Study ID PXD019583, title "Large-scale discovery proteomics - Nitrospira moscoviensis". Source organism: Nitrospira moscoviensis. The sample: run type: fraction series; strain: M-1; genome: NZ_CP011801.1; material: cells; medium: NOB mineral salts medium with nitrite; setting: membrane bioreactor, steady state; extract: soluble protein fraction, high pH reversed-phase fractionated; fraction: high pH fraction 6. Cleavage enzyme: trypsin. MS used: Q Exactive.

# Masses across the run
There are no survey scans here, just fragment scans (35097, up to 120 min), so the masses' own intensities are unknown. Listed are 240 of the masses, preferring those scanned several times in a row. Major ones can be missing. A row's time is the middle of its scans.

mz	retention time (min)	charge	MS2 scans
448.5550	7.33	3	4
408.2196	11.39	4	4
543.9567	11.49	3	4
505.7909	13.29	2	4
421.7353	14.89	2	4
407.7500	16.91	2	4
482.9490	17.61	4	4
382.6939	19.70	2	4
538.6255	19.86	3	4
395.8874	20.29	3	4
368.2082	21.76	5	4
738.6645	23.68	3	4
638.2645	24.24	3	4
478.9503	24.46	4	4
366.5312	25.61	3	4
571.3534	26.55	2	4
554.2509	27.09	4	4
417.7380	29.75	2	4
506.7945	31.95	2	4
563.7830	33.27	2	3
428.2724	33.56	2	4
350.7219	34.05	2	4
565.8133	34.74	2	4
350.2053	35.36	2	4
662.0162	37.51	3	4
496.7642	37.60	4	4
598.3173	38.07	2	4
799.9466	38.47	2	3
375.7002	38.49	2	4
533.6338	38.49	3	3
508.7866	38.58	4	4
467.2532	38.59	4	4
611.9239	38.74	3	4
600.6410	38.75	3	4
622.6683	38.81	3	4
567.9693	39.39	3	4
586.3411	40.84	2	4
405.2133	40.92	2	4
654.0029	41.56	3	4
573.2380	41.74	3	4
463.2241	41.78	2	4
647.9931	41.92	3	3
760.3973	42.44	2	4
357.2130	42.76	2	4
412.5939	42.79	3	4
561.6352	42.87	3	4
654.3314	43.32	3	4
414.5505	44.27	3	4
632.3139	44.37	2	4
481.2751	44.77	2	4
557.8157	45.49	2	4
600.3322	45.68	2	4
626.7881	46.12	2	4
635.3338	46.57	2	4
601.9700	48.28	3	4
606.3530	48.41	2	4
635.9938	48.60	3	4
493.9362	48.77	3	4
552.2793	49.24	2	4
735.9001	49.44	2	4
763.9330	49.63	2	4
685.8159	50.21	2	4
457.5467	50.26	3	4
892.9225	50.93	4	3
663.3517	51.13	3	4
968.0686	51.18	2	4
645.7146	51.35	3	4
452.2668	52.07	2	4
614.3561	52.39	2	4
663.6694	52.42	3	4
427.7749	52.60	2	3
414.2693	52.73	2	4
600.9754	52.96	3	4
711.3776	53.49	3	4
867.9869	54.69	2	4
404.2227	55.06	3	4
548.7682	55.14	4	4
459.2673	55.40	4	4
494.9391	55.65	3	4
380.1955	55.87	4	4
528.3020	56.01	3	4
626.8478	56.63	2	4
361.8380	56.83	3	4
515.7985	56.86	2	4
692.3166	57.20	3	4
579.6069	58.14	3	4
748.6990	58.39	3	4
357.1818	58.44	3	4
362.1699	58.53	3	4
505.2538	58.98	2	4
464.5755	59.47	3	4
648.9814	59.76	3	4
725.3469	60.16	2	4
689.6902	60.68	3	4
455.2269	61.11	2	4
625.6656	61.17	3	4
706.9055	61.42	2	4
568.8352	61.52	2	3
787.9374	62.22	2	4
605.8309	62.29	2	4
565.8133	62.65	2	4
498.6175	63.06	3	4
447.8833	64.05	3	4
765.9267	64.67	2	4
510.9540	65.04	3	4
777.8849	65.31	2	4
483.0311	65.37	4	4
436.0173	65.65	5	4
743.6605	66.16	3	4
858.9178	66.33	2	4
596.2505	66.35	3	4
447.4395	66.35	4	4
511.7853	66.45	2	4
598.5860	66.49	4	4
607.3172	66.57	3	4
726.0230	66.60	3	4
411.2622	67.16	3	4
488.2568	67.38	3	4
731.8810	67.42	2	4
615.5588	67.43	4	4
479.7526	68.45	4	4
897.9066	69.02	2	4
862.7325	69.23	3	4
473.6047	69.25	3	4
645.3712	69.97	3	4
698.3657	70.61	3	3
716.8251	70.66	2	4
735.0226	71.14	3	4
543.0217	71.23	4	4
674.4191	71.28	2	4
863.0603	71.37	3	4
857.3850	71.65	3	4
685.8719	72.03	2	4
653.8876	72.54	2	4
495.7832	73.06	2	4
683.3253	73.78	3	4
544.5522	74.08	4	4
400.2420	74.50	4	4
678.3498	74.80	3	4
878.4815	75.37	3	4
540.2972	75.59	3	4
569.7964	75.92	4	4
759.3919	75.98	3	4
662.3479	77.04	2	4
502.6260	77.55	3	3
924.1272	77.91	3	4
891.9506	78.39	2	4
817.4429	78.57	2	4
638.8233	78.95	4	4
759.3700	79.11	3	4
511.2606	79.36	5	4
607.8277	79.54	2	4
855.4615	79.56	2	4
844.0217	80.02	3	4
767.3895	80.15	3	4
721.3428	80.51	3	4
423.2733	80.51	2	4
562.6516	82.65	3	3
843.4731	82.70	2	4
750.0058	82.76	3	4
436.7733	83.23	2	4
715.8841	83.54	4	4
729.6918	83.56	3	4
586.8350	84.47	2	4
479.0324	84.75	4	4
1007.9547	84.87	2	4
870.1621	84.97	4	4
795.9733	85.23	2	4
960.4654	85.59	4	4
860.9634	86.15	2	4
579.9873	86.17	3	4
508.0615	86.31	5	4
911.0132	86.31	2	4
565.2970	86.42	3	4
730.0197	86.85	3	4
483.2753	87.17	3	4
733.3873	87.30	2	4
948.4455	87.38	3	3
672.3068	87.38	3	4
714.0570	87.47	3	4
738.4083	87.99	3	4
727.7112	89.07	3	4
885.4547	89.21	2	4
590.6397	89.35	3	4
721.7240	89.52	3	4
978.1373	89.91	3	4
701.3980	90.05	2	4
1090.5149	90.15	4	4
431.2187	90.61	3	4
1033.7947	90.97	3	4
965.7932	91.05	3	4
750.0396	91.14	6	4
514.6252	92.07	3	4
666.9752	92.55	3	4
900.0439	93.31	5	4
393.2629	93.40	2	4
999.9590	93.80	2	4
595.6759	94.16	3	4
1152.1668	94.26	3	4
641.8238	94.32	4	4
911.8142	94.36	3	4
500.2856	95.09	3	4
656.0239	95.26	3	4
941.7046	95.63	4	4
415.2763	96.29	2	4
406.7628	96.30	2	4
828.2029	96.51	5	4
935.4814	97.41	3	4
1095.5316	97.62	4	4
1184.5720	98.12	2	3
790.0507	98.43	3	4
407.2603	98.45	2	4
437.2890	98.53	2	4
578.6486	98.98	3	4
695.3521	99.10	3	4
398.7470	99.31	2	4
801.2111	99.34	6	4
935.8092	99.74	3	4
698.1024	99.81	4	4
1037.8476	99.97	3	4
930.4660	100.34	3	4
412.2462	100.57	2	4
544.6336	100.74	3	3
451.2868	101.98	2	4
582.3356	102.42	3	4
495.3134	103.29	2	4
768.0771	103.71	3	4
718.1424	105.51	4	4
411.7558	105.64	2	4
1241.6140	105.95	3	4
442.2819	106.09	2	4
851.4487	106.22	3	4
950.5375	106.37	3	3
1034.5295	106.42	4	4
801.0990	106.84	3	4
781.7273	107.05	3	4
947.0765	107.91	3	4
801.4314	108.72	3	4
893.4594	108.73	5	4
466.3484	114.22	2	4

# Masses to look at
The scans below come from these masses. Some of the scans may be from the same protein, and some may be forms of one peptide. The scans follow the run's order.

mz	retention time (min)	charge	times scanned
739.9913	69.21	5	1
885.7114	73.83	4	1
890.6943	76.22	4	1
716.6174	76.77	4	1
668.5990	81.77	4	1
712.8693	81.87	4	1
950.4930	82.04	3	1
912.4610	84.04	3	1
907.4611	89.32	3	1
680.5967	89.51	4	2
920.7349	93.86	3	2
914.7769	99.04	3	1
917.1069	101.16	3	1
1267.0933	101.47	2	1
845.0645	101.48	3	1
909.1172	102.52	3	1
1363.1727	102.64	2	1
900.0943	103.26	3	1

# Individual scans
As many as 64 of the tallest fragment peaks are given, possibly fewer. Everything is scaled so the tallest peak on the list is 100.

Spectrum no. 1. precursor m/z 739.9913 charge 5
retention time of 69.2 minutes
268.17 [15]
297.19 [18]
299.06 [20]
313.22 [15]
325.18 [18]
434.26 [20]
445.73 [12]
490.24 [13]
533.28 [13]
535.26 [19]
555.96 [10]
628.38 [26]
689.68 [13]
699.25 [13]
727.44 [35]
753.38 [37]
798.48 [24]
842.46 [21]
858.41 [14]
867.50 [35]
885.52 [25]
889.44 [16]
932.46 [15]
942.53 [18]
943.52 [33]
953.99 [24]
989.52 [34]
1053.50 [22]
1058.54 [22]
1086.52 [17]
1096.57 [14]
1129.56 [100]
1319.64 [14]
Match: RLLTGSVASVEGPAVPVQAHSLC(cam)VHADTPEAVSLAR with an M+1 precursor
Match probability: 0.60
Source protein: Putative lactam utilization protein, UPF0271 family (ybgL, A0A0K2GCE1), if the peptide is right
What each peak is:
268.17 [15] int(PAV)
297.19 [18] none
299.06 [20] none
313.22 [15] none
325.18 [18] int(PVQ)
434.26 [20] b9-H2O 2+
445.73 [12] none
490.24 [13] none
533.28 [13] int(PVQAH)
535.26 [19] none
555.96 [10] none
628.38 [26] b6
689.68 [13] none
699.25 [13] none
727.44 [35] b7
753.38 [37] y21 3+
798.48 [24] b8
842.46 [21] none
858.41 [14] none
867.50 [35] b9-H2O
885.52 [25] b9
889.44 [16] none
932.46 [15] none
942.53 [18] none
943.52 [33] y9
953.99 [24] none
989.52 [34] none
1053.50 [22] none
1058.54 [22] y10
1086.52 [17] none
1096.57 [14] none
1129.56 [100] y21 2+
1319.64 [14] none

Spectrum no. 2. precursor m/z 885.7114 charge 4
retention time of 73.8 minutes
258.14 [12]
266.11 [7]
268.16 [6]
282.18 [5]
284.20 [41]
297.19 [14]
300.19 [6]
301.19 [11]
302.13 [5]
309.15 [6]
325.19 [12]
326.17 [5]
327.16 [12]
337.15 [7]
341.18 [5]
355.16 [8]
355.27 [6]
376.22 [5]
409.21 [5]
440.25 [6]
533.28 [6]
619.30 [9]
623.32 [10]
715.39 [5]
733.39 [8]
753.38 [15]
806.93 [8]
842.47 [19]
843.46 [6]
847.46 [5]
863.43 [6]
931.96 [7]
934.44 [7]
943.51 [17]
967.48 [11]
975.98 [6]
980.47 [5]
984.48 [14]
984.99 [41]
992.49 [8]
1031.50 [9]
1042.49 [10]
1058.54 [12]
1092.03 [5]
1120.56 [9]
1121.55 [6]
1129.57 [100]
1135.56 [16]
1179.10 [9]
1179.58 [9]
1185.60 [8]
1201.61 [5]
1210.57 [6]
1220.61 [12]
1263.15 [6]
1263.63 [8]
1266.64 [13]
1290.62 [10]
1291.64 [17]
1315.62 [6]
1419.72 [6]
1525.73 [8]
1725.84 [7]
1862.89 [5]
Match: LLTGSVASVEGPAVPVQAHSLC(cam)VHADTPEAVSLAR with an M+1 precursor
Match probability: 0.90
Source protein: Putative lactam utilization protein, UPF0271 family (ybgL, A0A0K2GCE1)
What each peak is:
258.14 [12] int(SVA)
266.11 [7] none
268.16 [6] int(PAV)
282.18 [5] int(VSL-H2O)
284.20 [41] none
297.19 [14] none
300.19 [6] int(VSL)
301.19 [11] none
302.13 [5] none
309.15 [6] none
325.19 [12] int(PVQ)
326.17 [5] none
327.16 [12] none
337.15 [7] none
341.18 [5] none
355.16 [8] int(EGPA)
355.27 [6] none
376.22 [5] none
409.21 [5] none
440.25 [6] none
533.28 [6] int(PVQAH)
619.30 [9] none
623.32 [10] none
715.39 [5] none
733.39 [8] none
753.38 [15] y21 3+
806.93 [8] none
842.47 [19] y8
843.46 [6] none
847.46 [5] none
863.43 [6] y16 2+
931.96 [7] y17 2+
934.44 [7] none
943.51 [17] y9
967.48 [11] y18 2+
975.98 [6] none
980.47 [5] none
984.48 [14] none
984.99 [41] none
992.49 [8] none
1031.50 [9] y19 2+
1042.49 [10] none
1058.54 [12] y10
1092.03 [5] none
1120.56 [9] y21-H2O 2+
1121.55 [6] none
1129.57 [100] y11
1135.56 [16] none
1179.10 [9] y22 2+
1179.58 [9] none
1185.60 [8] none
1201.61 [5] none
1210.57 [6] none
1220.61 [12] none
1263.15 [6] y24 2+
1263.63 [8] none
1266.64 [13] y12
1290.62 [10] none
1291.64 [17] y25 2+
1315.62 [6] none
1419.72 [6] none
1525.73 [8] y14
1725.84 [7] y16
1862.89 [5] y17

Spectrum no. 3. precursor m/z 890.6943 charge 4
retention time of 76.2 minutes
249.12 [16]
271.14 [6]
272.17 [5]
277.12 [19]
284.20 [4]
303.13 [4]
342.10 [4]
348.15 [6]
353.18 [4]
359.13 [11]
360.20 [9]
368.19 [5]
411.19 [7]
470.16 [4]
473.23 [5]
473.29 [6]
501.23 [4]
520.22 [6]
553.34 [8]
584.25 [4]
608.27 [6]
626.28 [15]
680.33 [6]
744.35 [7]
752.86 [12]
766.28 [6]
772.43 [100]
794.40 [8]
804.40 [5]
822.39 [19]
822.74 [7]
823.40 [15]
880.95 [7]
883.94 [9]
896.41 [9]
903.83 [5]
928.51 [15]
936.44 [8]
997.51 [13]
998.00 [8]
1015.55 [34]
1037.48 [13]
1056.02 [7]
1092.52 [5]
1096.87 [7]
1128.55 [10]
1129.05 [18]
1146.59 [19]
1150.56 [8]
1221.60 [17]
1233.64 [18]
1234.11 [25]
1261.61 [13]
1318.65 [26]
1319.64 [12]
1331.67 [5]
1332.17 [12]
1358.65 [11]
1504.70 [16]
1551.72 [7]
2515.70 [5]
Match: no reliable match

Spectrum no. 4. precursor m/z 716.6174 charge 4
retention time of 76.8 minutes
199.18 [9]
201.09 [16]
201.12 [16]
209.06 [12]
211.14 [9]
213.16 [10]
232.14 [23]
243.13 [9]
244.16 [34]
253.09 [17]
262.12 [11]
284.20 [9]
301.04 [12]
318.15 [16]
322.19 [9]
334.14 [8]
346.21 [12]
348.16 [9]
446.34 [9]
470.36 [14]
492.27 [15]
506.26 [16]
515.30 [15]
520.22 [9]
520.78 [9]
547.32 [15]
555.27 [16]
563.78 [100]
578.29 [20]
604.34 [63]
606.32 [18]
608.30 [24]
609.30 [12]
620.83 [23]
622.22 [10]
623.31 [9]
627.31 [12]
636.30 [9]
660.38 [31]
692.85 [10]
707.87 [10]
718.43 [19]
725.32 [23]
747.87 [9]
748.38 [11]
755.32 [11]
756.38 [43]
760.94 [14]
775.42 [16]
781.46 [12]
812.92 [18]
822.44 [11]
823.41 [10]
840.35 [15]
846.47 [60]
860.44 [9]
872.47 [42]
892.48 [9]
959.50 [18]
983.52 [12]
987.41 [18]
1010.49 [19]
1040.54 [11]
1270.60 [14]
Match: KLM(ox)GIVSEHDLLGALDDGHELGTVTAR
Match probability: 0.90
Source protein: CBS domain-containing protein (NITMOv2_3859, A0A0K2GH30)
What each peak is:
199.18 [9] none
201.09 [16] none
201.12 [16] none
209.06 [12] none
211.14 [9] none
213.16 [10] none
232.14 [23] none
243.13 [9] none
244.16 [34] none
253.09 [17] none
262.12 [11] none
284.20 [9] none
301.04 [12] none
318.15 [16] int(LM(ox)G)
322.19 [9] none
334.14 [8] none
346.21 [12] none
348.16 [9] none
446.34 [9] none
470.36 [14] none
492.27 [15] y9 2+
506.26 [16] b9 2+
515.30 [15] none
520.22 [9] none
520.78 [9] y10 2+
547.32 [15] y5
555.27 [16] b10-NH3 2+
563.78 [100] b10 2+
578.29 [20] y11 2+
604.34 [63] y6
606.32 [18] none
608.30 [24] none
609.30 [12] none
620.83 [23] none
622.22 [10] none
623.31 [9] none
627.31 [12] none
636.30 [9] none
660.38 [31] none
692.85 [10] none
707.87 [10] none
718.43 [19] none
725.32 [23] none
747.87 [9] y15-NH3 2+
748.38 [11] y15-NH3 2+ iso1
755.32 [11] none
756.38 [43] y15 2+
760.94 [14] none
775.42 [16] none
781.46 [12] none
812.92 [18] y16 2+
822.44 [11] none
823.41 [10] none
840.35 [15] none
846.47 [60] y8
860.44 [9] y17-H2O 2+
872.47 [42] none
892.48 [9] none
959.50 [18] none
983.52 [12] y9
987.41 [18] none
1010.49 [19] none
1040.54 [11] y10
1270.60 [14] y12

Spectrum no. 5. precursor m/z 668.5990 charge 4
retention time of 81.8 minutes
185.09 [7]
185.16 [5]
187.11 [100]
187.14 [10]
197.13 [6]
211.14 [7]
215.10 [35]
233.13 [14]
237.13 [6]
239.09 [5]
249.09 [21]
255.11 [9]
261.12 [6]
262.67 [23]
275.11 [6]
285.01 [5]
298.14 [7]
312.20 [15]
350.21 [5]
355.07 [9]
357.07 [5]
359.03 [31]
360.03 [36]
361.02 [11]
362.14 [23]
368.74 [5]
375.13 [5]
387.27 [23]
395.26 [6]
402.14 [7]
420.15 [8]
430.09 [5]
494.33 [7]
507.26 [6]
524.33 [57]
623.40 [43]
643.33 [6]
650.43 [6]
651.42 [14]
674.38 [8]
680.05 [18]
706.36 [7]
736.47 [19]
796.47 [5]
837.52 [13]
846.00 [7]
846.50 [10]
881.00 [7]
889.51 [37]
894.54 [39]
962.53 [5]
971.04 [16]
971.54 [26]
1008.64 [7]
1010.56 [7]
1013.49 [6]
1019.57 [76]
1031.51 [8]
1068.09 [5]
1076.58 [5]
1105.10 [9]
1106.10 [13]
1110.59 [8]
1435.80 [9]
Match: DVM(ox)TGNPYSVRPETTLGTLVHVLR
Match probability: 0.99
Source protein: CBS domain-containing protein (NITMOv2_3859, A0A0K2GH30)
What each peak is:
185.09 [7] none
185.16 [5] none
187.11 [100] a2
187.14 [10] none
197.13 [6] none
211.14 [7] none
215.10 [35] b2
233.13 [14] int(PY-CO)
237.13 [6] int(VH)
239.09 [5] none
249.09 [21] int(M(ox)T)
255.11 [9] none
261.12 [6] int(PY)
262.67 [23] y4 2+
275.11 [6] none
285.01 [5] none
298.14 [7] b3-CH4SO
312.20 [15] y5 2+
350.21 [5] int(LVH)
355.07 [9] none
357.07 [5] none
359.03 [31] none
360.03 [36] none
361.02 [11] none
362.14 [23] b3
368.74 [5] y6 2+
375.13 [5] none
387.27 [23] y3
395.26 [6] none
402.14 [7] none
420.15 [8] int(M(ox)TGN)
430.09 [5] none
494.33 [7] none
507.26 [6] none
524.33 [57] y4
623.40 [43] y5
643.33 [6] none
650.43 [6] none
651.42 [14] none
674.38 [8] none
680.05 [18] y18 3+
706.36 [7] none
736.47 [19] y6
796.47 [5] y14 2+
837.52 [13] y7
846.00 [7] y15 2+
846.50 [10] y15 2+ iso1
881.00 [7] y16-NH3 2+
889.51 [37] y16 2+
894.54 [39] y8
962.53 [5] y17-NH3 2+
971.04 [16] y17 2+
971.54 [26] y17 2+ iso1
1008.64 [7] none
1010.56 [7] y18-H2O 2+
1013.49 [6] none
1019.57 [76] y18 2+
1031.51 [8] none
1068.09 [5] none
1076.58 [5] none
1105.10 [9] y20 2+
1106.10 [13] none
1110.59 [8] none
1435.80 [9] none

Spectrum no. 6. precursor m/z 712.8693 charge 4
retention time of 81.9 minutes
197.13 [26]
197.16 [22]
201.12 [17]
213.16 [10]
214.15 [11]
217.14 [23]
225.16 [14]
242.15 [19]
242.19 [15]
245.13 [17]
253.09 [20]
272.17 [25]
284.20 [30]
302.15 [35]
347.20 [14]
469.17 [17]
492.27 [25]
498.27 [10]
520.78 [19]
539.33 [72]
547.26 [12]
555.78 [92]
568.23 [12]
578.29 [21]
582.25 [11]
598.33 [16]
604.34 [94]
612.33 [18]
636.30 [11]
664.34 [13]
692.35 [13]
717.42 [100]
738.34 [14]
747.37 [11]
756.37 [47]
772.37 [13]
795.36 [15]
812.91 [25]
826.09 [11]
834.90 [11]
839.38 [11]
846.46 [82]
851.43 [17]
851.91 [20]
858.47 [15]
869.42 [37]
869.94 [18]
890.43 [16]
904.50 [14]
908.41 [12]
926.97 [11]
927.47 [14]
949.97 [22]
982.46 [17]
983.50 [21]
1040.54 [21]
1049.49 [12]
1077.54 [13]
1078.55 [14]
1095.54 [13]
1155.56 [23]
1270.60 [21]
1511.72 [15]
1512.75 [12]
Match: KLMGIVSEHDLLGALDDGHELGTVTAR with an M+1 precursor
Match probability: 0.99
Source protein: CBS domain-containing protein (NITMOv2_3859, A0A0K2GH30)
What each peak is:
197.13 [26] none
197.16 [22] none
201.12 [17] int(TV)
213.16 [10] int(IV)
214.15 [11] none
217.14 [23] int(LM-CO)
225.16 [14] b2-NH3
242.15 [19] int(LGA)
242.19 [15] b2
245.13 [17] int(LM)
253.09 [20] int(HD)
272.17 [25] b5 2+
284.20 [30] int(LLG)
302.15 [35] int(LMG)
347.20 [14] y3
469.17 [17] int(SEHD)
492.27 [25] y9 2+
498.27 [10] b9 2+
520.78 [19] y10 2+
539.33 [72] none
547.26 [12] none
555.78 [92] b10 2+
568.23 [12] none
578.29 [21] y11 2+
582.25 [11] none
598.33 [16] none
604.34 [94] y6
612.33 [18] b11 2+
636.30 [11] none
664.34 [13] none
692.35 [13] y13 2+
717.42 [100] y7
738.34 [14] none
747.37 [11] y15-H2O 2+
756.37 [47] y15 2+
772.37 [13] none
795.36 [15] none
812.91 [25] y16 2+
826.09 [11] none
834.90 [11] none
839.38 [11] none
846.46 [82] y8
851.43 [17] none
851.91 [20] none
858.47 [15] b8
869.42 [37] y25 3+
869.94 [18] none
890.43 [16] none
904.50 [14] none
908.41 [12] none
926.97 [11] y18 2+
927.47 [14] y18 2+ iso1
949.97 [22] none
982.46 [17] none
983.50 [21] none
1040.54 [21] y10
1049.49 [12] none
1077.54 [13] none
1078.55 [14] none
1095.54 [13] none
1155.56 [23] y11
1270.60 [21] y12
1511.72 [15] y15
1512.75 [12] none

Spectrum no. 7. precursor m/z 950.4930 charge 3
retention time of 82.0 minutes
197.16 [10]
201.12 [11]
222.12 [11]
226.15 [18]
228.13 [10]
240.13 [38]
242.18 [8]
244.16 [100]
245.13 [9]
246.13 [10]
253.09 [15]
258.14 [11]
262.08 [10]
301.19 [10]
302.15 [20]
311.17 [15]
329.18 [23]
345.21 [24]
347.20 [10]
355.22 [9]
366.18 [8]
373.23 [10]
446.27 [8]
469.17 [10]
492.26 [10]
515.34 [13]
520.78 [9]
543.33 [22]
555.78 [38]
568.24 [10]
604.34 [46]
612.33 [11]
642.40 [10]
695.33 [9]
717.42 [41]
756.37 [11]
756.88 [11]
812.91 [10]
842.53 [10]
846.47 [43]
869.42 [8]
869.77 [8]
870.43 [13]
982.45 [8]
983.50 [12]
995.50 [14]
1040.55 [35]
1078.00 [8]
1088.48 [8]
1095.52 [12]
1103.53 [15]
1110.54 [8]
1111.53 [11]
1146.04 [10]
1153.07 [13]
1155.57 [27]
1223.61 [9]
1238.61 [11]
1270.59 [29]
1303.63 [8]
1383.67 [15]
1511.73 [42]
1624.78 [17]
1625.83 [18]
Match: KLMGIVSEHDLLGALDDGHELGTVTAR with an M+2 precursor
Match probability: 0.99
Source protein: CBS domain-containing protein (NITMOv2_3859, A0A0K2GH30)
What each peak is:
197.16 [10] none
201.12 [11] int(TV)
222.12 [11] none
226.15 [18] none
228.13 [10] none
240.13 [38] int(GTV-H2O)
242.18 [8] b2
244.16 [100] none
245.13 [9] int(LM)
246.13 [10] none
253.09 [15] int(HD)
258.14 [11] int(GTV)
262.08 [10] none
301.19 [10] none
302.15 [20] int(LMG)
311.17 [15] none
329.18 [23] none
345.21 [24] none
347.20 [10] y3
355.22 [9] b3-H2O
366.18 [8] int(HDL)
373.23 [10] b3
446.27 [8] y4
469.17 [10] int(SEHD)
492.26 [10] y9 2+
515.34 [13] a5
520.78 [9] y10 2+
543.33 [22] b5
555.78 [38] b10 2+
568.24 [10] none
604.34 [46] y6
612.33 [11] b11 2+
642.40 [10] b6
695.33 [9] none
717.42 [41] y7
756.37 [11] y15 2+
756.88 [11] y15 2+ iso1
812.91 [10] y16 2+
842.53 [10] none
846.47 [43] y8
869.42 [8] none
869.77 [8] none
870.43 [13] none
982.45 [8] none
983.50 [12] none
995.50 [14] y19 2+
1040.55 [35] y10
1078.00 [8] none
1088.48 [8] none
1095.52 [12] none
1103.53 [15] y21 2+
1110.54 [8] b10
1111.53 [11] none
1146.04 [10] none
1153.07 [13] y22 2+
1155.57 [27] y11
1223.61 [9] none
1238.61 [11] none
1270.59 [29] y12
1303.63 [8] y25 2+
1383.67 [15] y13
1511.73 [42] y15
1624.78 [17] none
1625.83 [18] none

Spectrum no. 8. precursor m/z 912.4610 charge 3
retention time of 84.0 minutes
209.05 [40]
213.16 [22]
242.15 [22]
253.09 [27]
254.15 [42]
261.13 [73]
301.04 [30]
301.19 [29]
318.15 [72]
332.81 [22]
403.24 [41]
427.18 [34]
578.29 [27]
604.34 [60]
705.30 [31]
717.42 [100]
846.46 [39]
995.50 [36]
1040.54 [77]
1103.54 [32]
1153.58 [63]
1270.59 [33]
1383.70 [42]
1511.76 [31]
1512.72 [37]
Relative to scan 4, the neutral mass is about 128.08 Da lighter. Shared peaks include scan 4's y6, y8, y10, y11 2+ and y12.
Match: LM(ox)GIVSEHDLLGALDDGHELGTVTAR
Match probability: 0.90
Source protein: CBS domain-containing protein (NITMOv2_3859, A0A0K2GH30)
What each peak is:
209.05 [40] none
213.16 [22] int(IV)
242.15 [22] int(LGA)
253.09 [27] int(HD)
254.15 [42] b3-CH4SO
261.13 [73] b2
301.04 [30] none
301.19 [29] none
318.15 [72] b3
332.81 [22] none
403.24 [41] none
427.18 [34] none
578.29 [27] y11 2+
604.34 [60] y6
705.30 [31] none
717.42 [100] y7
846.46 [39] y8
995.50 [36] y19 2+
1040.54 [77] y10
1103.54 [32] y21 2+
1153.58 [63] none
1270.59 [33] y12
1383.70 [42] y13
1511.76 [31] y15
1512.72 [37] none

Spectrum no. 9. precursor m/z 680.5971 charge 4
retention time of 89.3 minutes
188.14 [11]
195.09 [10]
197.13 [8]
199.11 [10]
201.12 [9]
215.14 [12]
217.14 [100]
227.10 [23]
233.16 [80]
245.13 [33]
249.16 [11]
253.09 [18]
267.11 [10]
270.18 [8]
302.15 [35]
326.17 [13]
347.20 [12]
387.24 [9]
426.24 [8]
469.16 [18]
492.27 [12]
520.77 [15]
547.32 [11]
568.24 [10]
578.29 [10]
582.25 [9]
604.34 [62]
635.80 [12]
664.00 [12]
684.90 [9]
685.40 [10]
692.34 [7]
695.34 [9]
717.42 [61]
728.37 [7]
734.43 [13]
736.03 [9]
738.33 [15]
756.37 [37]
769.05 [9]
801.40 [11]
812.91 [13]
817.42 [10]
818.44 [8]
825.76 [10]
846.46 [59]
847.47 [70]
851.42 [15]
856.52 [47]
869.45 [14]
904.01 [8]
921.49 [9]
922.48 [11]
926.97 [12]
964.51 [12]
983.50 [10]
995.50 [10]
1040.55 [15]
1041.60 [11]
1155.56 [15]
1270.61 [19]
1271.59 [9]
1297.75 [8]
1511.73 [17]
Compared with scan 8, the neutral mass is about 16.00 Da lighter. Recurring here: scan 8's y6, y7, y8, y10, y11 2+, y12, y15 and y19 2+. Shifted by that mass: scan 8's b2 to 245.13, b3 to 302.15.
Match: LMGIVSEHDLLGALDDGHELGTVTAR
Match probability: 0.99
Source protein: CBS domain-containing protein (NITMOv2_3859, A0A0K2GH30)
What each peak is:
188.14 [11] none
195.09 [10] int(GH)
197.13 [8] none
199.11 [10] none
201.12 [9] int(TV)
215.14 [12] none
217.14 [100] a2
227.10 [23] none
233.16 [80] none
245.13 [33] b2
249.16 [11] none
253.09 [18] int(HD)
267.11 [10] int(EH)
270.18 [8] int(GIV)
302.15 [35] b3
326.17 [13] none
347.20 [12] y3
387.24 [9] none
426.24 [8] none
469.16 [18] int(SEHD)
492.27 [12] y9 2+
520.77 [15] y10 2+
547.32 [11] y5
568.24 [10] none
578.29 [10] y11 2+
582.25 [9] none
604.34 [62] y6
635.80 [12] y12 2+
664.00 [12] y19 3+
684.90 [9] none
685.40 [10] none
692.34 [7] y13 2+
695.34 [9] none
717.42 [61] y7
728.37 [7] none
734.43 [13] none
736.03 [9] y21 3+
738.33 [15] none
756.37 [37] y15 2+
769.05 [9] y22 3+
801.40 [11] none
812.91 [13] y16 2+
817.42 [10] none
818.44 [8] none
825.76 [10] y24 3+
846.46 [59] y8
847.47 [70] none
851.42 [15] none
856.52 [47] none
869.45 [14] y17 2+
904.01 [8] none
921.49 [9] none
922.48 [11] none
926.97 [12] y18 2+
964.51 [12] none
983.50 [10] none
995.50 [10] y19 2+
1040.55 [15] y10
1041.60 [11] none
1155.56 [15] y11
1270.61 [19] y12
1271.59 [9] none
1297.75 [8] none
1511.73 [17] y15

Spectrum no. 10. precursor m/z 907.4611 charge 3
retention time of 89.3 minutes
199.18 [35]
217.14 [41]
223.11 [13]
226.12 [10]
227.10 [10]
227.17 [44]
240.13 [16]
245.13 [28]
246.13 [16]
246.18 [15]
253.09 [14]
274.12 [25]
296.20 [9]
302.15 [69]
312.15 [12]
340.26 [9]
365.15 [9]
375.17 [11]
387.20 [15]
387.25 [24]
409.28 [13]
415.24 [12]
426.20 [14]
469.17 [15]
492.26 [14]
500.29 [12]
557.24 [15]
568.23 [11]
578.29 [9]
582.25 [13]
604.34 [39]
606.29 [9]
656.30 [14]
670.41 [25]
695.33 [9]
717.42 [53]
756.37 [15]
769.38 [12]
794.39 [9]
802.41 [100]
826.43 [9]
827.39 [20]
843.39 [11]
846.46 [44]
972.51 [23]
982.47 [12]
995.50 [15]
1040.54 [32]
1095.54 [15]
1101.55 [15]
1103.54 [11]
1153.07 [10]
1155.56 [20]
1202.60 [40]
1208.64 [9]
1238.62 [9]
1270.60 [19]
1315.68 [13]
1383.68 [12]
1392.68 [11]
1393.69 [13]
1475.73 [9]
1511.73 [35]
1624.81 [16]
Match: LMGIVSEHDLLGALDDGHELGTVTAR with an M+1 precursor
Match probability: 0.99
Source protein: CBS domain-containing protein (NITMOv2_3859, A0A0K2GH30)
What each peak is:
199.18 [35] int(LL-CO)
217.14 [41] a2
223.11 [13] none
226.12 [10] none
227.10 [10] none
227.17 [44] int(LL)
240.13 [16] none
245.13 [28] b2
246.13 [16] none
246.18 [15] none
253.09 [14] int(HD)
274.12 [25] none
296.20 [9] none
302.15 [69] b3
312.15 [12] none
340.26 [9] none
365.15 [9] none
375.17 [11] none
387.20 [15] none
387.25 [24] none
409.28 [13] none
415.24 [12] b4
426.20 [14] none
469.17 [15] int(SEHD)
492.26 [14] y9 2+
500.29 [12] none
557.24 [15] none
568.23 [11] none
578.29 [9] y11 2+
582.25 [13] none
604.34 [39] y6
606.29 [9] none
656.30 [14] none
670.41 [25] none
695.33 [9] none
717.42 [53] y7
756.37 [15] y15 2+
769.38 [12] none
794.39 [9] none
802.41 [100] none
826.43 [9] none
827.39 [20] none
843.39 [11] none
846.46 [44] y8
972.51 [23] none
982.47 [12] b9
995.50 [15] y19 2+
1040.54 [32] y10
1095.54 [15] b10
1101.55 [15] none
1103.54 [11] y21 2+
1153.07 [10] y22 2+
1155.56 [20] y11
1202.60 [40] none
1208.64 [9] b11
1238.62 [9] none
1270.60 [19] y12
1315.68 [13] none
1383.68 [12] y13
1392.68 [11] none
1393.69 [13] none
1475.73 [9] none
1511.73 [35] y15
1624.81 [16] y16

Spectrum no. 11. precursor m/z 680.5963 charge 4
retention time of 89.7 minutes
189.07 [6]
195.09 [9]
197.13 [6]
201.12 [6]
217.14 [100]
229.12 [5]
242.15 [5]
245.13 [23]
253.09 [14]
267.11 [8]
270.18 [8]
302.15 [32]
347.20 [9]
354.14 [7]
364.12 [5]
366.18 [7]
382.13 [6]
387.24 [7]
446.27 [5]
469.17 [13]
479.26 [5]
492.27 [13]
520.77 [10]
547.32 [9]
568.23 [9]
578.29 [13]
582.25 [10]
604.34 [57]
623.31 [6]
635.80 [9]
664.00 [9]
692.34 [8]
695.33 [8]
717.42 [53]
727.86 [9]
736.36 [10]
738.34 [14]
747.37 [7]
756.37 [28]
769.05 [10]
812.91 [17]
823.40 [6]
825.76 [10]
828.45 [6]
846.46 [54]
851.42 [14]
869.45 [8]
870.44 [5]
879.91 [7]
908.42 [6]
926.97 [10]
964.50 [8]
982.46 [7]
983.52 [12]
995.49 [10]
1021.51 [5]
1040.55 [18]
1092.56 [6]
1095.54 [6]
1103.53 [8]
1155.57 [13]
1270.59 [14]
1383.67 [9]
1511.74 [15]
The same precursor as scan 9 and at about the same time. Shared peaks include scan 9's y15 2+, y16 2+, y17 2+, y18 2+, y19 2+, y19 3+, y22 3+ and y24 3+.
Match: LMGIVSEHDLLGALDDGHELGTVTAR
Match probability: 0.99
Source protein: CBS domain-containing protein (NITMOv2_3859, A0A0K2GH30)
What each peak is:
189.07 [6] int(MG)
195.09 [9] int(GH)
197.13 [6] none
201.12 [6] int(TV)
217.14 [100] a2
229.12 [5] int(DL)
242.15 [5] int(LGA)
245.13 [23] b2
253.09 [14] int(HD)
267.11 [8] int(EH)
270.18 [8] int(GIV)
302.15 [32] b3
347.20 [9] y3
354.14 [7] int(SEH)
364.12 [5] int(EHD-H2O)
366.18 [7] int(HDL)
382.13 [6] int(EHD)
387.24 [7] none
446.27 [5] y4
469.17 [13] int(SEHD)
479.26 [5] int(HDLL)
492.27 [13] y9 2+
520.77 [10] y10 2+
547.32 [9] y5
568.23 [9] none
578.29 [13] y11 2+
582.25 [10] none
604.34 [57] y6
623.31 [6] none
635.80 [9] y12 2+
664.00 [9] y19 3+
692.34 [8] y13 2+
695.33 [8] none
717.42 [53] y7
727.86 [9] y14 2+
736.36 [10] none
738.34 [14] none
747.37 [7] y15-H2O 2+
756.37 [28] y15 2+
769.05 [10] y22 3+
812.91 [17] y16 2+
823.40 [6] none
825.76 [10] y24 3+
828.45 [6] y8-H2O
846.46 [54] y8
851.42 [14] none
869.45 [8] y17 2+
870.44 [5] none
879.91 [7] none
908.42 [6] none
926.97 [10] y18 2+
964.50 [8] none
982.46 [7] b9
983.52 [12] y9
995.49 [10] y19 2+
1021.51 [5] none
1040.55 [18] y10
1092.56 [6] none
1095.54 [6] b10
1103.53 [8] y21 2+
1155.57 [13] y11
1270.59 [14] y12
1383.67 [9] y13
1511.74 [15] y15

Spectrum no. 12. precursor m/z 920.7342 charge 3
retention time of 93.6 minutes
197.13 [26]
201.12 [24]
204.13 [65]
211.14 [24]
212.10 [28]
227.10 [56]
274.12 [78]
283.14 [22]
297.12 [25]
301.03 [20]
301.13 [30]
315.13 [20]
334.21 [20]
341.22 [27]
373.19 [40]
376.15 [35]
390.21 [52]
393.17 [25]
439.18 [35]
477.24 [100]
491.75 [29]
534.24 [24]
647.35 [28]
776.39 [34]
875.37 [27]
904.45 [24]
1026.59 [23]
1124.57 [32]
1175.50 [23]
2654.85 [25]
Match: IC(cam)PEPDYWGGLSGC(cam)TYQEGISWGK
Match probability: 0.90
Source protein: Putative Deoxyhypusine synthase (NITMOv2_4302, A0A0K2GII3)
What each peak is:
197.13 [26] none
201.12 [24] int(LS)
204.13 [65] y2
211.14 [24] none
212.10 [28] none
227.10 [56] int(PE)
274.12 [78] b2
283.14 [22] none
297.12 [25] int(QEG-H2O)
301.03 [20] none
301.13 [30] int(WGG)
315.13 [20] int(QEG)
334.21 [20] none
341.22 [27] none
373.19 [40] y3-NH3
376.15 [35] int(PDY)
390.21 [52] y3
393.17 [25] none
439.18 [35] int(PEPD)
477.24 [100] y4
491.75 [29] none
534.24 [24] none
647.35 [28] y6
776.39 [34] y7
875.37 [27] b7
904.45 [24] y8
1026.59 [23] none
1124.57 [32] none
1175.50 [23] b10
2654.85 [25] none

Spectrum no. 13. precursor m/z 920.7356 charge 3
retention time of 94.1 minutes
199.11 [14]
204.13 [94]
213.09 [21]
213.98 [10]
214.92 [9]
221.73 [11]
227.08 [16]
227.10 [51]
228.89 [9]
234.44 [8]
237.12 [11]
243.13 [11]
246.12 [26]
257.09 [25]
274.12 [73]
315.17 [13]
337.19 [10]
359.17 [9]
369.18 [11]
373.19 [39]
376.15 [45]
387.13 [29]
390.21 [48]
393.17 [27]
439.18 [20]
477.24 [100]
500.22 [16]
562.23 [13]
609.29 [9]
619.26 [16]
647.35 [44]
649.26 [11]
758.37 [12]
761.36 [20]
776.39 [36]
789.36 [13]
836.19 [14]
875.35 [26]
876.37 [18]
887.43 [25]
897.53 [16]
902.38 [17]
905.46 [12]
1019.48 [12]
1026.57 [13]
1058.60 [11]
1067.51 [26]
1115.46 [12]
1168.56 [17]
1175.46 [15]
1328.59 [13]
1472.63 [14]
The same precursor as scan 12 and at about the same time. Recurring here: that scan's b2, b7, y2, y3, y4, y6 and y7.
Match: IC(cam)PEPDYWGGLSGC(cam)TYQEGISWGK
Match probability: 0.99
Source protein: Putative Deoxyhypusine synthase (NITMOv2_4302, A0A0K2GII3)
What each peak is:
199.11 [14] int(PE-CO)
204.13 [94] y2
213.09 [21] int(PD)
213.98 [10] none
214.92 [9] none
221.73 [11] none
227.08 [16] none
227.10 [51] int(PE)
228.89 [9] none
234.44 [8] none
237.12 [11] none
243.13 [11] none
246.12 [26] a2
257.09 [25] none
274.12 [73] b2
315.17 [13] int(GGLS)
337.19 [10] none
359.17 [9] none
369.18 [11] none
373.19 [39] y3-NH3
376.15 [45] int(PDY)
387.13 [29] int(C(cam)PE)
390.21 [48] y3
393.17 [27] int(TYQ)
439.18 [20] int(PEPD)
477.24 [100] y4
500.22 [16] b4
562.23 [13] int(PDYW)
609.29 [9] none
619.26 [16] none
647.35 [44] y6
649.26 [11] none
758.37 [12] y7-H2O
761.36 [20] none
776.39 [36] y7
789.36 [13] none
836.19 [14] none
875.35 [26] b7
876.37 [18] none
887.43 [25] y8-NH3
897.53 [16] none
902.38 [17] none
905.46 [12] none
1019.48 [12] none
1026.57 [13] none
1058.60 [11] none
1067.51 [26] y9
1115.46 [12] none
1168.56 [17] y10
1175.46 [15] b10
1328.59 [13] y11
1472.63 [14] y13

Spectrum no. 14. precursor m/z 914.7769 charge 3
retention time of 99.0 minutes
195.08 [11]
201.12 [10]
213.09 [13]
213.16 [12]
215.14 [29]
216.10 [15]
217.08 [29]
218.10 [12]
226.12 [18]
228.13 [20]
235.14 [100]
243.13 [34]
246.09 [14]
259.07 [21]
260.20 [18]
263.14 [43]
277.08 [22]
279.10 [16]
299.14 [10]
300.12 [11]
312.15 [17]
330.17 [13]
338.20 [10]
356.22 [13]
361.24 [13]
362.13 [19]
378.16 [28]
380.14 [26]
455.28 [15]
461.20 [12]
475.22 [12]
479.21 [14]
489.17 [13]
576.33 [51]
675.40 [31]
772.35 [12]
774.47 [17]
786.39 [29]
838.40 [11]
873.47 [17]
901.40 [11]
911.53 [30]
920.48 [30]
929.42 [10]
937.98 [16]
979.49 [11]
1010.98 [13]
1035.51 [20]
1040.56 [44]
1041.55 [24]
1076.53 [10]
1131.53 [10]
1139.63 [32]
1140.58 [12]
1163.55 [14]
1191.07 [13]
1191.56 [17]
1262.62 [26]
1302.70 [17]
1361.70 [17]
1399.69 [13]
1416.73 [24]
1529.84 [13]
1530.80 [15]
Match: VYDTLEM(ox)ETNLNYVEHVVSQTLK with an M+1 precursor
Match probability: 0.50
Alternatives: VYDTLEM(ox)ETN(deam)LNYVEHVVSQTLK, 0.30; VYDTLEM(ox)ETNLN(deam)YVEHVVSQTLK, 0.05
Source protein: Putative Deoxyhypusine synthase (NITMOv2_4302, A0A0K2GII3)
What each peak is under the best match:
195.08 [11] none
201.12 [10] none
213.09 [13] none
213.16 [12] none
215.14 [29] int(TL)
216.10 [15] int(TN)
217.08 [29] int(DT)
218.10 [12] none
226.12 [18] none
228.13 [20] int(NL)
235.14 [100] a2
243.13 [34] int(LE)
246.09 [14] none
259.07 [21] int(EM(ox)-H2O)
260.20 [18] y2
263.14 [43] b2
277.08 [22] int(EM(ox))
279.10 [16] int(YD)
299.14 [10] none
300.12 [11] none
312.15 [17] int(DTL-H2O)
330.17 [13] int(DTL)
338.20 [10] y6 2+
356.22 [13] none
361.24 [13] y3
362.13 [19] int(YDT-H2O)
378.16 [28] b3
380.14 [26] int(YDT)
455.28 [15] none
461.20 [12] b4-H2O
475.22 [12] none
479.21 [14] b4
489.17 [13] none
576.33 [51] y5
675.40 [31] y6
772.35 [12] none
774.47 [17] y7
786.39 [29] none
838.40 [11] none
873.47 [17] none
901.40 [11] none
911.53 [30] y8
920.48 [30] none
929.42 [10] none
937.98 [16] none
979.49 [11] none
1010.98 [13] none
1035.51 [20] none
1040.56 [44] y9
1041.55 [24] none
1076.53 [10] none
1131.53 [10] none
1139.63 [32] y10
1140.58 [12] none
1163.55 [14] none
1191.07 [13] none
1191.56 [17] none
1262.62 [26] none
1302.70 [17] y11
1361.70 [17] none
1399.69 [13] none
1416.73 [24] y12
1529.84 [13] y13
1530.80 [15] none

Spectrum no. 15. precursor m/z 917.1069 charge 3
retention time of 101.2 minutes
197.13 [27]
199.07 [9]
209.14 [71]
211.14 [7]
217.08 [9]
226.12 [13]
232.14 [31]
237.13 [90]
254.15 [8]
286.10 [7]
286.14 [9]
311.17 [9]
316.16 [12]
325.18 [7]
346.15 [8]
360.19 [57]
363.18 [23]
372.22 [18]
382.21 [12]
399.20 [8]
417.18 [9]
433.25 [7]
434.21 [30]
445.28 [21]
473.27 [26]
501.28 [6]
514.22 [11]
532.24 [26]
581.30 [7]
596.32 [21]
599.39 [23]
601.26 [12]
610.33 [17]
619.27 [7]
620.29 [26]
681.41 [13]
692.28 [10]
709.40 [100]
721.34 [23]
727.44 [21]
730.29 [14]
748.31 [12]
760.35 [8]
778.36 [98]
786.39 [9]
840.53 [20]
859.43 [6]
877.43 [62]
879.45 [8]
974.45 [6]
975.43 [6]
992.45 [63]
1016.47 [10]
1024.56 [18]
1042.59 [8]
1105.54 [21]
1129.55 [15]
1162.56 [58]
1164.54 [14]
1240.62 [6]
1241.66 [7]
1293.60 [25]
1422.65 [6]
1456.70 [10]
Match: HVPVYIPAFTDSEMGLDVGTWAMGR
Match probability: 0.99
Source protein: Putative Deoxyhypusine synthase (NITMOv2_4302, A0A0K2GII3)
What each peak is:
197.13 [27] int(VP)
199.07 [9] int(TD-H2O)
209.14 [71] a2
211.14 [7] int(IP)
217.08 [9] int(TD)
226.12 [13] none
232.14 [31] y2
237.13 [90] b2
254.15 [8] none
286.10 [7] none
286.14 [9] int(GLD)
311.17 [9] none
316.16 [12] int(PAF)
325.18 [7] none
346.15 [8] y3-NH3
360.19 [57] int(PVY)
363.18 [23] y3
372.22 [18] none
382.21 [12] none
399.20 [8] none
417.18 [9] none
433.25 [7] b4
434.21 [30] y4
445.28 [21] none
473.27 [26] int(PVYI)
501.28 [6] none
514.22 [11] none
532.24 [26] int(PAFTD)
581.30 [7] none
596.32 [21] b5
599.39 [23] none
601.26 [12] none
610.33 [17] none
619.27 [7] int(PAFTDS)
620.29 [26] y5
681.41 [13] a6
692.28 [10] none
709.40 [100] b6
721.34 [23] y6
727.44 [21] none
730.29 [14] none
748.31 [12] none
760.35 [8] y7-H2O
778.36 [98] y7
786.39 [9] none
840.53 [20] none
859.43 [6] y8-H2O
877.43 [62] y8
879.45 [8] none
974.45 [6] y9-H2O
975.43 [6] y9-NH3
992.45 [63] y9
1016.47 [10] none
1024.56 [18] b9
1042.59 [8] none
1105.54 [21] y10
1129.55 [15] none
1162.56 [58] y11
1164.54 [14] none
1240.62 [6] b11
1241.66 [7] none
1293.60 [25] y12
1422.65 [6] y13
1456.70 [10] b13

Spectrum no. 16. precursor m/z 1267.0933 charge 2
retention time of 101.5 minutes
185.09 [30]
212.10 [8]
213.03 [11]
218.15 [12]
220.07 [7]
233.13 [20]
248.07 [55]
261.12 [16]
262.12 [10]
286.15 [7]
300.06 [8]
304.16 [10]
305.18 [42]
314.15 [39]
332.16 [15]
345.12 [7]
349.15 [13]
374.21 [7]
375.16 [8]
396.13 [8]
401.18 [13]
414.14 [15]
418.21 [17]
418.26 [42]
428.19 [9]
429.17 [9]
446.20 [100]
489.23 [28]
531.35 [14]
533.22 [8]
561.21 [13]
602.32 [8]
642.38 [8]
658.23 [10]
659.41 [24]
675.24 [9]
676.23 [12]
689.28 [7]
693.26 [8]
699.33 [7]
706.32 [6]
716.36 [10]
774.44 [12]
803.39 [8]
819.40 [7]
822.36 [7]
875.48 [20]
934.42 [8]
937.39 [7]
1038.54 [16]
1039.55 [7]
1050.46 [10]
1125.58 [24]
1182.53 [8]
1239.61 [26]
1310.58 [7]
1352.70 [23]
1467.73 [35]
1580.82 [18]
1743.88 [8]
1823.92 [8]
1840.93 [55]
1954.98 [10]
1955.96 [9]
Match: SC(cam)PSFNPYLDLNSYTDQILSAK
Match probability: 0.99
Source protein: Putative Deoxyhypusine synthase (NITMOv2_4302, A0A0K2GII3)
What each peak is:
185.09 [30] int(PS)
212.10 [8] int(NP)
213.03 [11] none
218.15 [12] y2
220.07 [7] a2
233.13 [20] int(PY-CO)
248.07 [55] b2
261.12 [16] int(PY)
262.12 [10] int(FN)
286.15 [7] none
300.06 [8] none
304.16 [10] none
305.18 [42] y3
314.15 [39] int(PSF-H2O)
332.16 [15] int(PSF)
345.12 [7] b3
349.15 [13] int(SFN)
374.21 [7] int(PYL)
375.16 [8] int(NPY)
396.13 [8] none
401.18 [13] none
414.14 [15] b4-H2O
418.21 [17] none
418.26 [42] y4
428.19 [9] none
429.17 [9] none
446.20 [100] int(PSFN)
489.23 [28] int(PYLD)
531.35 [14] y5
533.22 [8] none
561.21 [13] b5-H2O
602.32 [8] none
642.38 [8] y6-NH3
658.23 [10] none
659.41 [24] y6
675.24 [9] none
676.23 [12] b6-NH3
689.28 [7] none
693.26 [8] b6
699.33 [7] none
706.32 [6] none
716.36 [10] int(PYLDLN)
774.44 [12] y7
803.39 [8] none
819.40 [7] none
822.36 [7] none
875.48 [20] y8
934.42 [8] none
937.39 [7] none
1038.54 [16] y9
1039.55 [7] none
1050.46 [10] none
1125.58 [24] y10
1182.53 [8] none
1239.61 [26] y11
1310.58 [7] none
1352.70 [23] y12
1467.73 [35] y13
1580.82 [18] y14
1743.88 [8] y15
1823.92 [8] none
1840.93 [55] y16
1954.98 [10] y17
1955.96 [9] none

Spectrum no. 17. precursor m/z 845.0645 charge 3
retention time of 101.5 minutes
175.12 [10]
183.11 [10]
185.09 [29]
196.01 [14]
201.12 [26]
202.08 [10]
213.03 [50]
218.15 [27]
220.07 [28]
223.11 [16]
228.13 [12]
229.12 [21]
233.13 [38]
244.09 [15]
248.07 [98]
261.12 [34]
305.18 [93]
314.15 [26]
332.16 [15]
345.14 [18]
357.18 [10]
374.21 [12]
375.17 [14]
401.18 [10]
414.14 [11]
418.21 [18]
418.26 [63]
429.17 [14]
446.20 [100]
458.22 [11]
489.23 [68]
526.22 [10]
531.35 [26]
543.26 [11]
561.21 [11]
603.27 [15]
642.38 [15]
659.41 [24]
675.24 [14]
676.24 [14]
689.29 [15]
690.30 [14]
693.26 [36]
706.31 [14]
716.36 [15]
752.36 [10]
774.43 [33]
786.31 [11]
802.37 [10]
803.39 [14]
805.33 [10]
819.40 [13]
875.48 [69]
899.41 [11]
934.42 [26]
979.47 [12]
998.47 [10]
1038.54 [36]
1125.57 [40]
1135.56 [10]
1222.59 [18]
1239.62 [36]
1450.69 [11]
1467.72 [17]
Same neutral mass as scan 16, in a different charge state and at about the same time. Recurring here: scan 16's y5, y6, y7, y8, y9, y10, y11 and y13.
Match: SC(cam)PSFNPYLDLNSYTDQILSAK
Match probability: 0.99
Source protein: Putative Deoxyhypusine synthase (NITMOv2_4302, A0A0K2GII3)
What each peak is:
175.12 [10] none
183.11 [10] none
185.09 [29] int(PS)
196.01 [14] none
201.12 [26] y2-NH3
202.08 [10] int(NS)
213.03 [50] none
218.15 [27] y2
220.07 [28] a2
223.11 [16] none
228.13 [12] int(LN)
229.12 [21] int(LD)
233.13 [38] int(PY-CO)
244.09 [15] int(DQ)
248.07 [98] b2
261.12 [34] int(PY)
305.18 [93] y3
314.15 [26] int(PSF-H2O)
332.16 [15] int(PSF)
345.14 [18] int(TDQ)
357.18 [10] int(DQI)
374.21 [12] int(PYL)
375.17 [14] int(NPY)
401.18 [10] none
414.14 [11] b4-H2O
418.21 [18] none
418.26 [63] y4
429.17 [14] none
446.20 [100] int(PSFN)
458.22 [11] int(TDQI)
489.23 [68] int(PYLD)
526.22 [10] none
531.35 [26] y5
543.26 [11] none
561.21 [11] b5-H2O
603.27 [15] none
642.38 [15] y6-NH3
659.41 [24] y6
675.24 [14] none
676.24 [14] b6-NH3
689.29 [15] none
690.30 [14] none
693.26 [36] b6
706.31 [14] int(PSFNPY)
716.36 [15] int(PYLDLN)
752.36 [10] none
774.43 [33] y7
786.31 [11] none
802.37 [10] none
803.39 [14] none
805.33 [10] none
819.40 [13] none
875.48 [69] y8
899.41 [11] none
934.42 [26] none
979.47 [12] none
998.47 [10] none
1038.54 [36] y9
1125.57 [40] y10
1135.56 [10] none
1222.59 [18] y11-NH3
1239.62 [36] y11
1450.69 [11] y13-NH3
1467.72 [17] y13

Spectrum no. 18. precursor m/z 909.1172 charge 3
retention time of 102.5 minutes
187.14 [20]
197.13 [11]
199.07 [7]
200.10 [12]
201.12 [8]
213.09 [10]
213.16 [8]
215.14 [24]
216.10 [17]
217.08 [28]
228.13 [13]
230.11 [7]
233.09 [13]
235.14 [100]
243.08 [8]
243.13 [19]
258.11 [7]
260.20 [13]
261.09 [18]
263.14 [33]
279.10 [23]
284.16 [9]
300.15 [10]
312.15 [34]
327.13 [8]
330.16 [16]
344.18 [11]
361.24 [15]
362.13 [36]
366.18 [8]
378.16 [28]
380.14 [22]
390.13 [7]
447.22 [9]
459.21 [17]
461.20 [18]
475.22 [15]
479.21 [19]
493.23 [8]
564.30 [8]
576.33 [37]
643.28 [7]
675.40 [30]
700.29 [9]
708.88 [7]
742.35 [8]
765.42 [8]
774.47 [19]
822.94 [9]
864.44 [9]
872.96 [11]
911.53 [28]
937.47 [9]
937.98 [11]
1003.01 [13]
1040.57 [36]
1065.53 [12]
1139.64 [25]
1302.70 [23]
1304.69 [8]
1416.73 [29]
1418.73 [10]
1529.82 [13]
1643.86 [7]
Match: VYDTLEMETNLNYVEHVVSQTLK
Match probability: 0.99
Source protein: Putative Deoxyhypusine synthase (NITMOv2_4302, A0A0K2GII3)
What each peak is:
187.14 [20] int(TL-CO)
197.13 [11] int(TL-H2O)
199.07 [7] int(DT-H2O)
200.10 [12] none
201.12 [8] none
213.09 [10] none
213.16 [8] none
215.14 [24] int(TL)
216.10 [17] int(TN)
217.08 [28] int(DT)
228.13 [13] int(NL)
230.11 [7] int(QT)
233.09 [13] int(EM-CO)
235.14 [100] a2
243.08 [8] int(EM-H2O)
243.13 [19] int(LE)
258.11 [7] none
260.20 [13] y2
261.09 [18] int(EM)
263.14 [33] b2
279.10 [23] int(YD)
284.16 [9] none
300.15 [10] none
312.15 [34] int(DTL-H2O)
327.13 [8] none
330.16 [16] int(DTL)
344.18 [11] int(TLE)
361.24 [15] y3
362.13 [36] int(YDT-H2O)
366.18 [8] int(VEH)
378.16 [28] b3
380.14 [22] int(YDT)
390.13 [7] int(EME)
447.22 [9] none
459.21 [17] int(DTLE)
461.20 [18] b4-H2O
475.22 [15] int(TLEM)
479.21 [19] b4
493.23 [8] int(YDTL)
564.30 [8] none
576.33 [37] y5
643.28 [7] none
675.40 [30] y6
700.29 [9] none
708.88 [7] y12 2+
742.35 [8] none
765.42 [8] y13 2+
774.47 [19] y7
822.94 [9] none
864.44 [9] y15-NH3 2+
872.96 [11] y15 2+
911.53 [28] y8
937.47 [9] y16 2+
937.98 [11] y16 2+ iso1
1003.01 [13] y17 2+
1040.57 [36] y9
1065.53 [12] none
1139.64 [25] y10
1302.70 [23] y11
1304.69 [8] none
1416.73 [29] y12
1418.73 [10] none
1529.82 [13] y13
1643.86 [7] y14

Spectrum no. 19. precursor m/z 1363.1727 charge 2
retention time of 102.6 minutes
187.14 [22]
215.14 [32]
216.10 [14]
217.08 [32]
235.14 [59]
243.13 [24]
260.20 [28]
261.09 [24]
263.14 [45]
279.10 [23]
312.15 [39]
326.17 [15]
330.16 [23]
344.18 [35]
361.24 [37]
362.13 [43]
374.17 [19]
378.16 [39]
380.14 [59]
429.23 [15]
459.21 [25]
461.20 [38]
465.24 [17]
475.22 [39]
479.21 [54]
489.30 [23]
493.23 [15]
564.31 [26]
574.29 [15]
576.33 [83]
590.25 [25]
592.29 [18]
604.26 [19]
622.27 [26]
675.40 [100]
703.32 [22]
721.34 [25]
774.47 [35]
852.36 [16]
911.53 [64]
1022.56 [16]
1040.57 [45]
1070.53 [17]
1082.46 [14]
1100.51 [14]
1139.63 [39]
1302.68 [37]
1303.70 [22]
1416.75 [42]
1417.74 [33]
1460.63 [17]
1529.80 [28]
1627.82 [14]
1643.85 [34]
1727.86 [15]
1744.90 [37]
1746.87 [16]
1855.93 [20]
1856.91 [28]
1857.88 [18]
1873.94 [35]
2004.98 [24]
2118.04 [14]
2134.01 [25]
The same neutral mass as scan 18, in a different charge state and at about the same time. Recurring here: that scan's y7, y8, y9, y10, y11, y12, y13 and y14.
Match: VYDTLEMETNLNYVEHVVSQTLK
Match probability: 0.99
Source protein: Putative Deoxyhypusine synthase (NITMOv2_4302, A0A0K2GII3)
What each peak is:
187.14 [22] int(TL-CO)
215.14 [32] int(TL)
216.10 [14] int(TN)
217.08 [32] int(DT)
235.14 [59] a2
243.13 [24] int(LE)
260.20 [28] y2
261.09 [24] int(EM)
263.14 [45] b2
279.10 [23] int(YD)
312.15 [39] int(DTL-H2O)
326.17 [15] int(TLE-H2O)
330.16 [23] int(DTL)
344.18 [35] int(TLE)
361.24 [37] y3
362.13 [43] int(MET)
374.17 [19] int(LEM)
378.16 [39] b3
380.14 [59] int(YDT)
429.23 [15] none
459.21 [25] int(DTLE)
461.20 [38] b4-H2O
465.24 [17] int(VEHV)
475.22 [39] int(TLEM)
479.21 [54] b4
489.30 [23] y4
493.23 [15] int(YDTL)
564.31 [26] none
574.29 [15] b5-H2O
576.33 [83] y5
590.25 [25] none
592.29 [18] b5
604.26 [19] none
622.27 [26] none
675.40 [100] y6
703.32 [22] b6-H2O
721.34 [25] b6
774.47 [35] y7
852.36 [16] none
911.53 [64] y8
1022.56 [16] y9-H2O
1040.57 [45] y9
1070.53 [17] none
1082.46 [14] b9
1100.51 [14] none
1139.63 [39] y10
1302.68 [37] y11
1303.70 [22] none
1416.75 [42] y12
1417.74 [33] none
1460.63 [17] none
1529.80 [28] y13
1627.82 [14] none
1643.85 [34] y14
1727.86 [15] none
1744.90 [37] y15
1746.87 [16] none
1855.93 [20] y16-H2O
1856.91 [28] y16-NH3
1857.88 [18] none
1873.94 [35] y16
2004.98 [24] y17
2118.04 [14] none
2134.01 [25] y18

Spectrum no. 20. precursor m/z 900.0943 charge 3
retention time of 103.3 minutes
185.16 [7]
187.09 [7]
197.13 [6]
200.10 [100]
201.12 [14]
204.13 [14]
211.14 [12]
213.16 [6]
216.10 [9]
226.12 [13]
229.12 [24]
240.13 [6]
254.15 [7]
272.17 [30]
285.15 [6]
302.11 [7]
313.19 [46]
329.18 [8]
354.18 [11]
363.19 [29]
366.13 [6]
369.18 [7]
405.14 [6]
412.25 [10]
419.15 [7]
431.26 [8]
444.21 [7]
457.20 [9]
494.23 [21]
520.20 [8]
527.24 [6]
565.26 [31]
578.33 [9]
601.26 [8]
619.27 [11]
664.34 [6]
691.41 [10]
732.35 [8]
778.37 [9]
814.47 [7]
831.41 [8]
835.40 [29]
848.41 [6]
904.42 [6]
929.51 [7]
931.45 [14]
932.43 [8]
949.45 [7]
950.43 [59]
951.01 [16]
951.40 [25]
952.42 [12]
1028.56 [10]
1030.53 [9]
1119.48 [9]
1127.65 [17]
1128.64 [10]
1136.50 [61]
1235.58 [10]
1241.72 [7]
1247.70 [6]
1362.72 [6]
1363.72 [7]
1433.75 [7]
Match: no peptide assigned
A peptide near this m/z would explain some peaks: LDFSSM(ox)TPQQLADEGEKIIFGGIGK, charge 3, m/z 899.78; its peaks: y2 204.13, b2 229.12, y5 431.26, y6 578.33, y7 691.41, y12 1247.70, y13 1362.72

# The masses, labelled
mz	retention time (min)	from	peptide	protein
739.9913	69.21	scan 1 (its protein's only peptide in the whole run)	RLLTGSVASVEGPAVPVQAHSLC(cam)VHADTPEAVSLAR with an M+1 precursor (uncertain)	ybgL, if the peptide is right (rests on one peptide)
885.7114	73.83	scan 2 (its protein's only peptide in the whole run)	LLTGSVASVEGPAVPVQAHSLC(cam)VHADTPEAVSLAR with an M+1 precursor	ybgL (rests on one peptide)
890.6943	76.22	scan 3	unassigned	-
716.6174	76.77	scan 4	KLM(ox)GIVSEHDLLGALDDGHELGTVTAR	CBS domain-containing protein (A0A0K2GH30)
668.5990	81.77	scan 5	DVM(ox)TGNPYSVRPETTLGTLVHVLR	CBS domain-containing protein (A0A0K2GH30)
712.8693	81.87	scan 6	KLMGIVSEHDLLGALDDGHELGTVTAR with an M+1 precursor	CBS domain-containing protein (A0A0K2GH30)
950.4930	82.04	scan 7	KLMGIVSEHDLLGALDDGHELGTVTAR with an M+2 precursor	CBS domain-containing protein (A0A0K2GH30)
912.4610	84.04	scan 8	LM(ox)GIVSEHDLLGALDDGHELGTVTAR	CBS domain-containing protein (A0A0K2GH30)
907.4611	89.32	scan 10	LMGIVSEHDLLGALDDGHELGTVTAR with an M+1 precursor	CBS domain-containing protein (A0A0K2GH30)
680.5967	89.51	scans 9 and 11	LMGIVSEHDLLGALDDGHELGTVTAR	CBS domain-containing protein (A0A0K2GH30)
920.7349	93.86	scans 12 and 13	IC(cam)PEPDYWGGLSGC(cam)TYQEGISWGK	Putative Deoxyhypusine synthase (A0A0K2GII3)
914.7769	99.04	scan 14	VYDTLEM(ox)ETNLNYVEHVVSQTLK with an M+1 precursor (modification uncertain)	Putative Deoxyhypusine synthase (A0A0K2GII3)
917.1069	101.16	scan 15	HVPVYIPAFTDSEMGLDVGTWAMGR	Putative Deoxyhypusine synthase (A0A0K2GII3)
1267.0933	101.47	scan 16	SC(cam)PSFNPYLDLNSYTDQILSAK	Putative Deoxyhypusine synthase (A0A0K2GII3)
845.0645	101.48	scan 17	SC(cam)PSFNPYLDLNSYTDQILSAK	Putative Deoxyhypusine synthase (A0A0K2GII3)
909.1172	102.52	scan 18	VYDTLEMETNLNYVEHVVSQTLK	Putative Deoxyhypusine synthase (A0A0K2GII3)
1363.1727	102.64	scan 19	VYDTLEMETNLNYVEHVVSQTLK	Putative Deoxyhypusine synthase (A0A0K2GII3)
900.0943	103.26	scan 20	unassigned	-

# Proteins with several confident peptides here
- Scans 4, 5, 6, 7, 8, 9, 10 and 11: 3 peptides of CBS domain-containing protein (NITMOv2_3859, A0A0K2GH30). These scans cover residues 59-109 of its 147 residues.
- Scans 12, 13, 14, 15, 16, 17, 18 and 19: 4 peptides of Putative Deoxyhypusine synthase (NITMOv2_4302, A0A0K2GII3). These scans cover residues 131-153, 191-215, 239-260 and 305-328 of its 368 residues.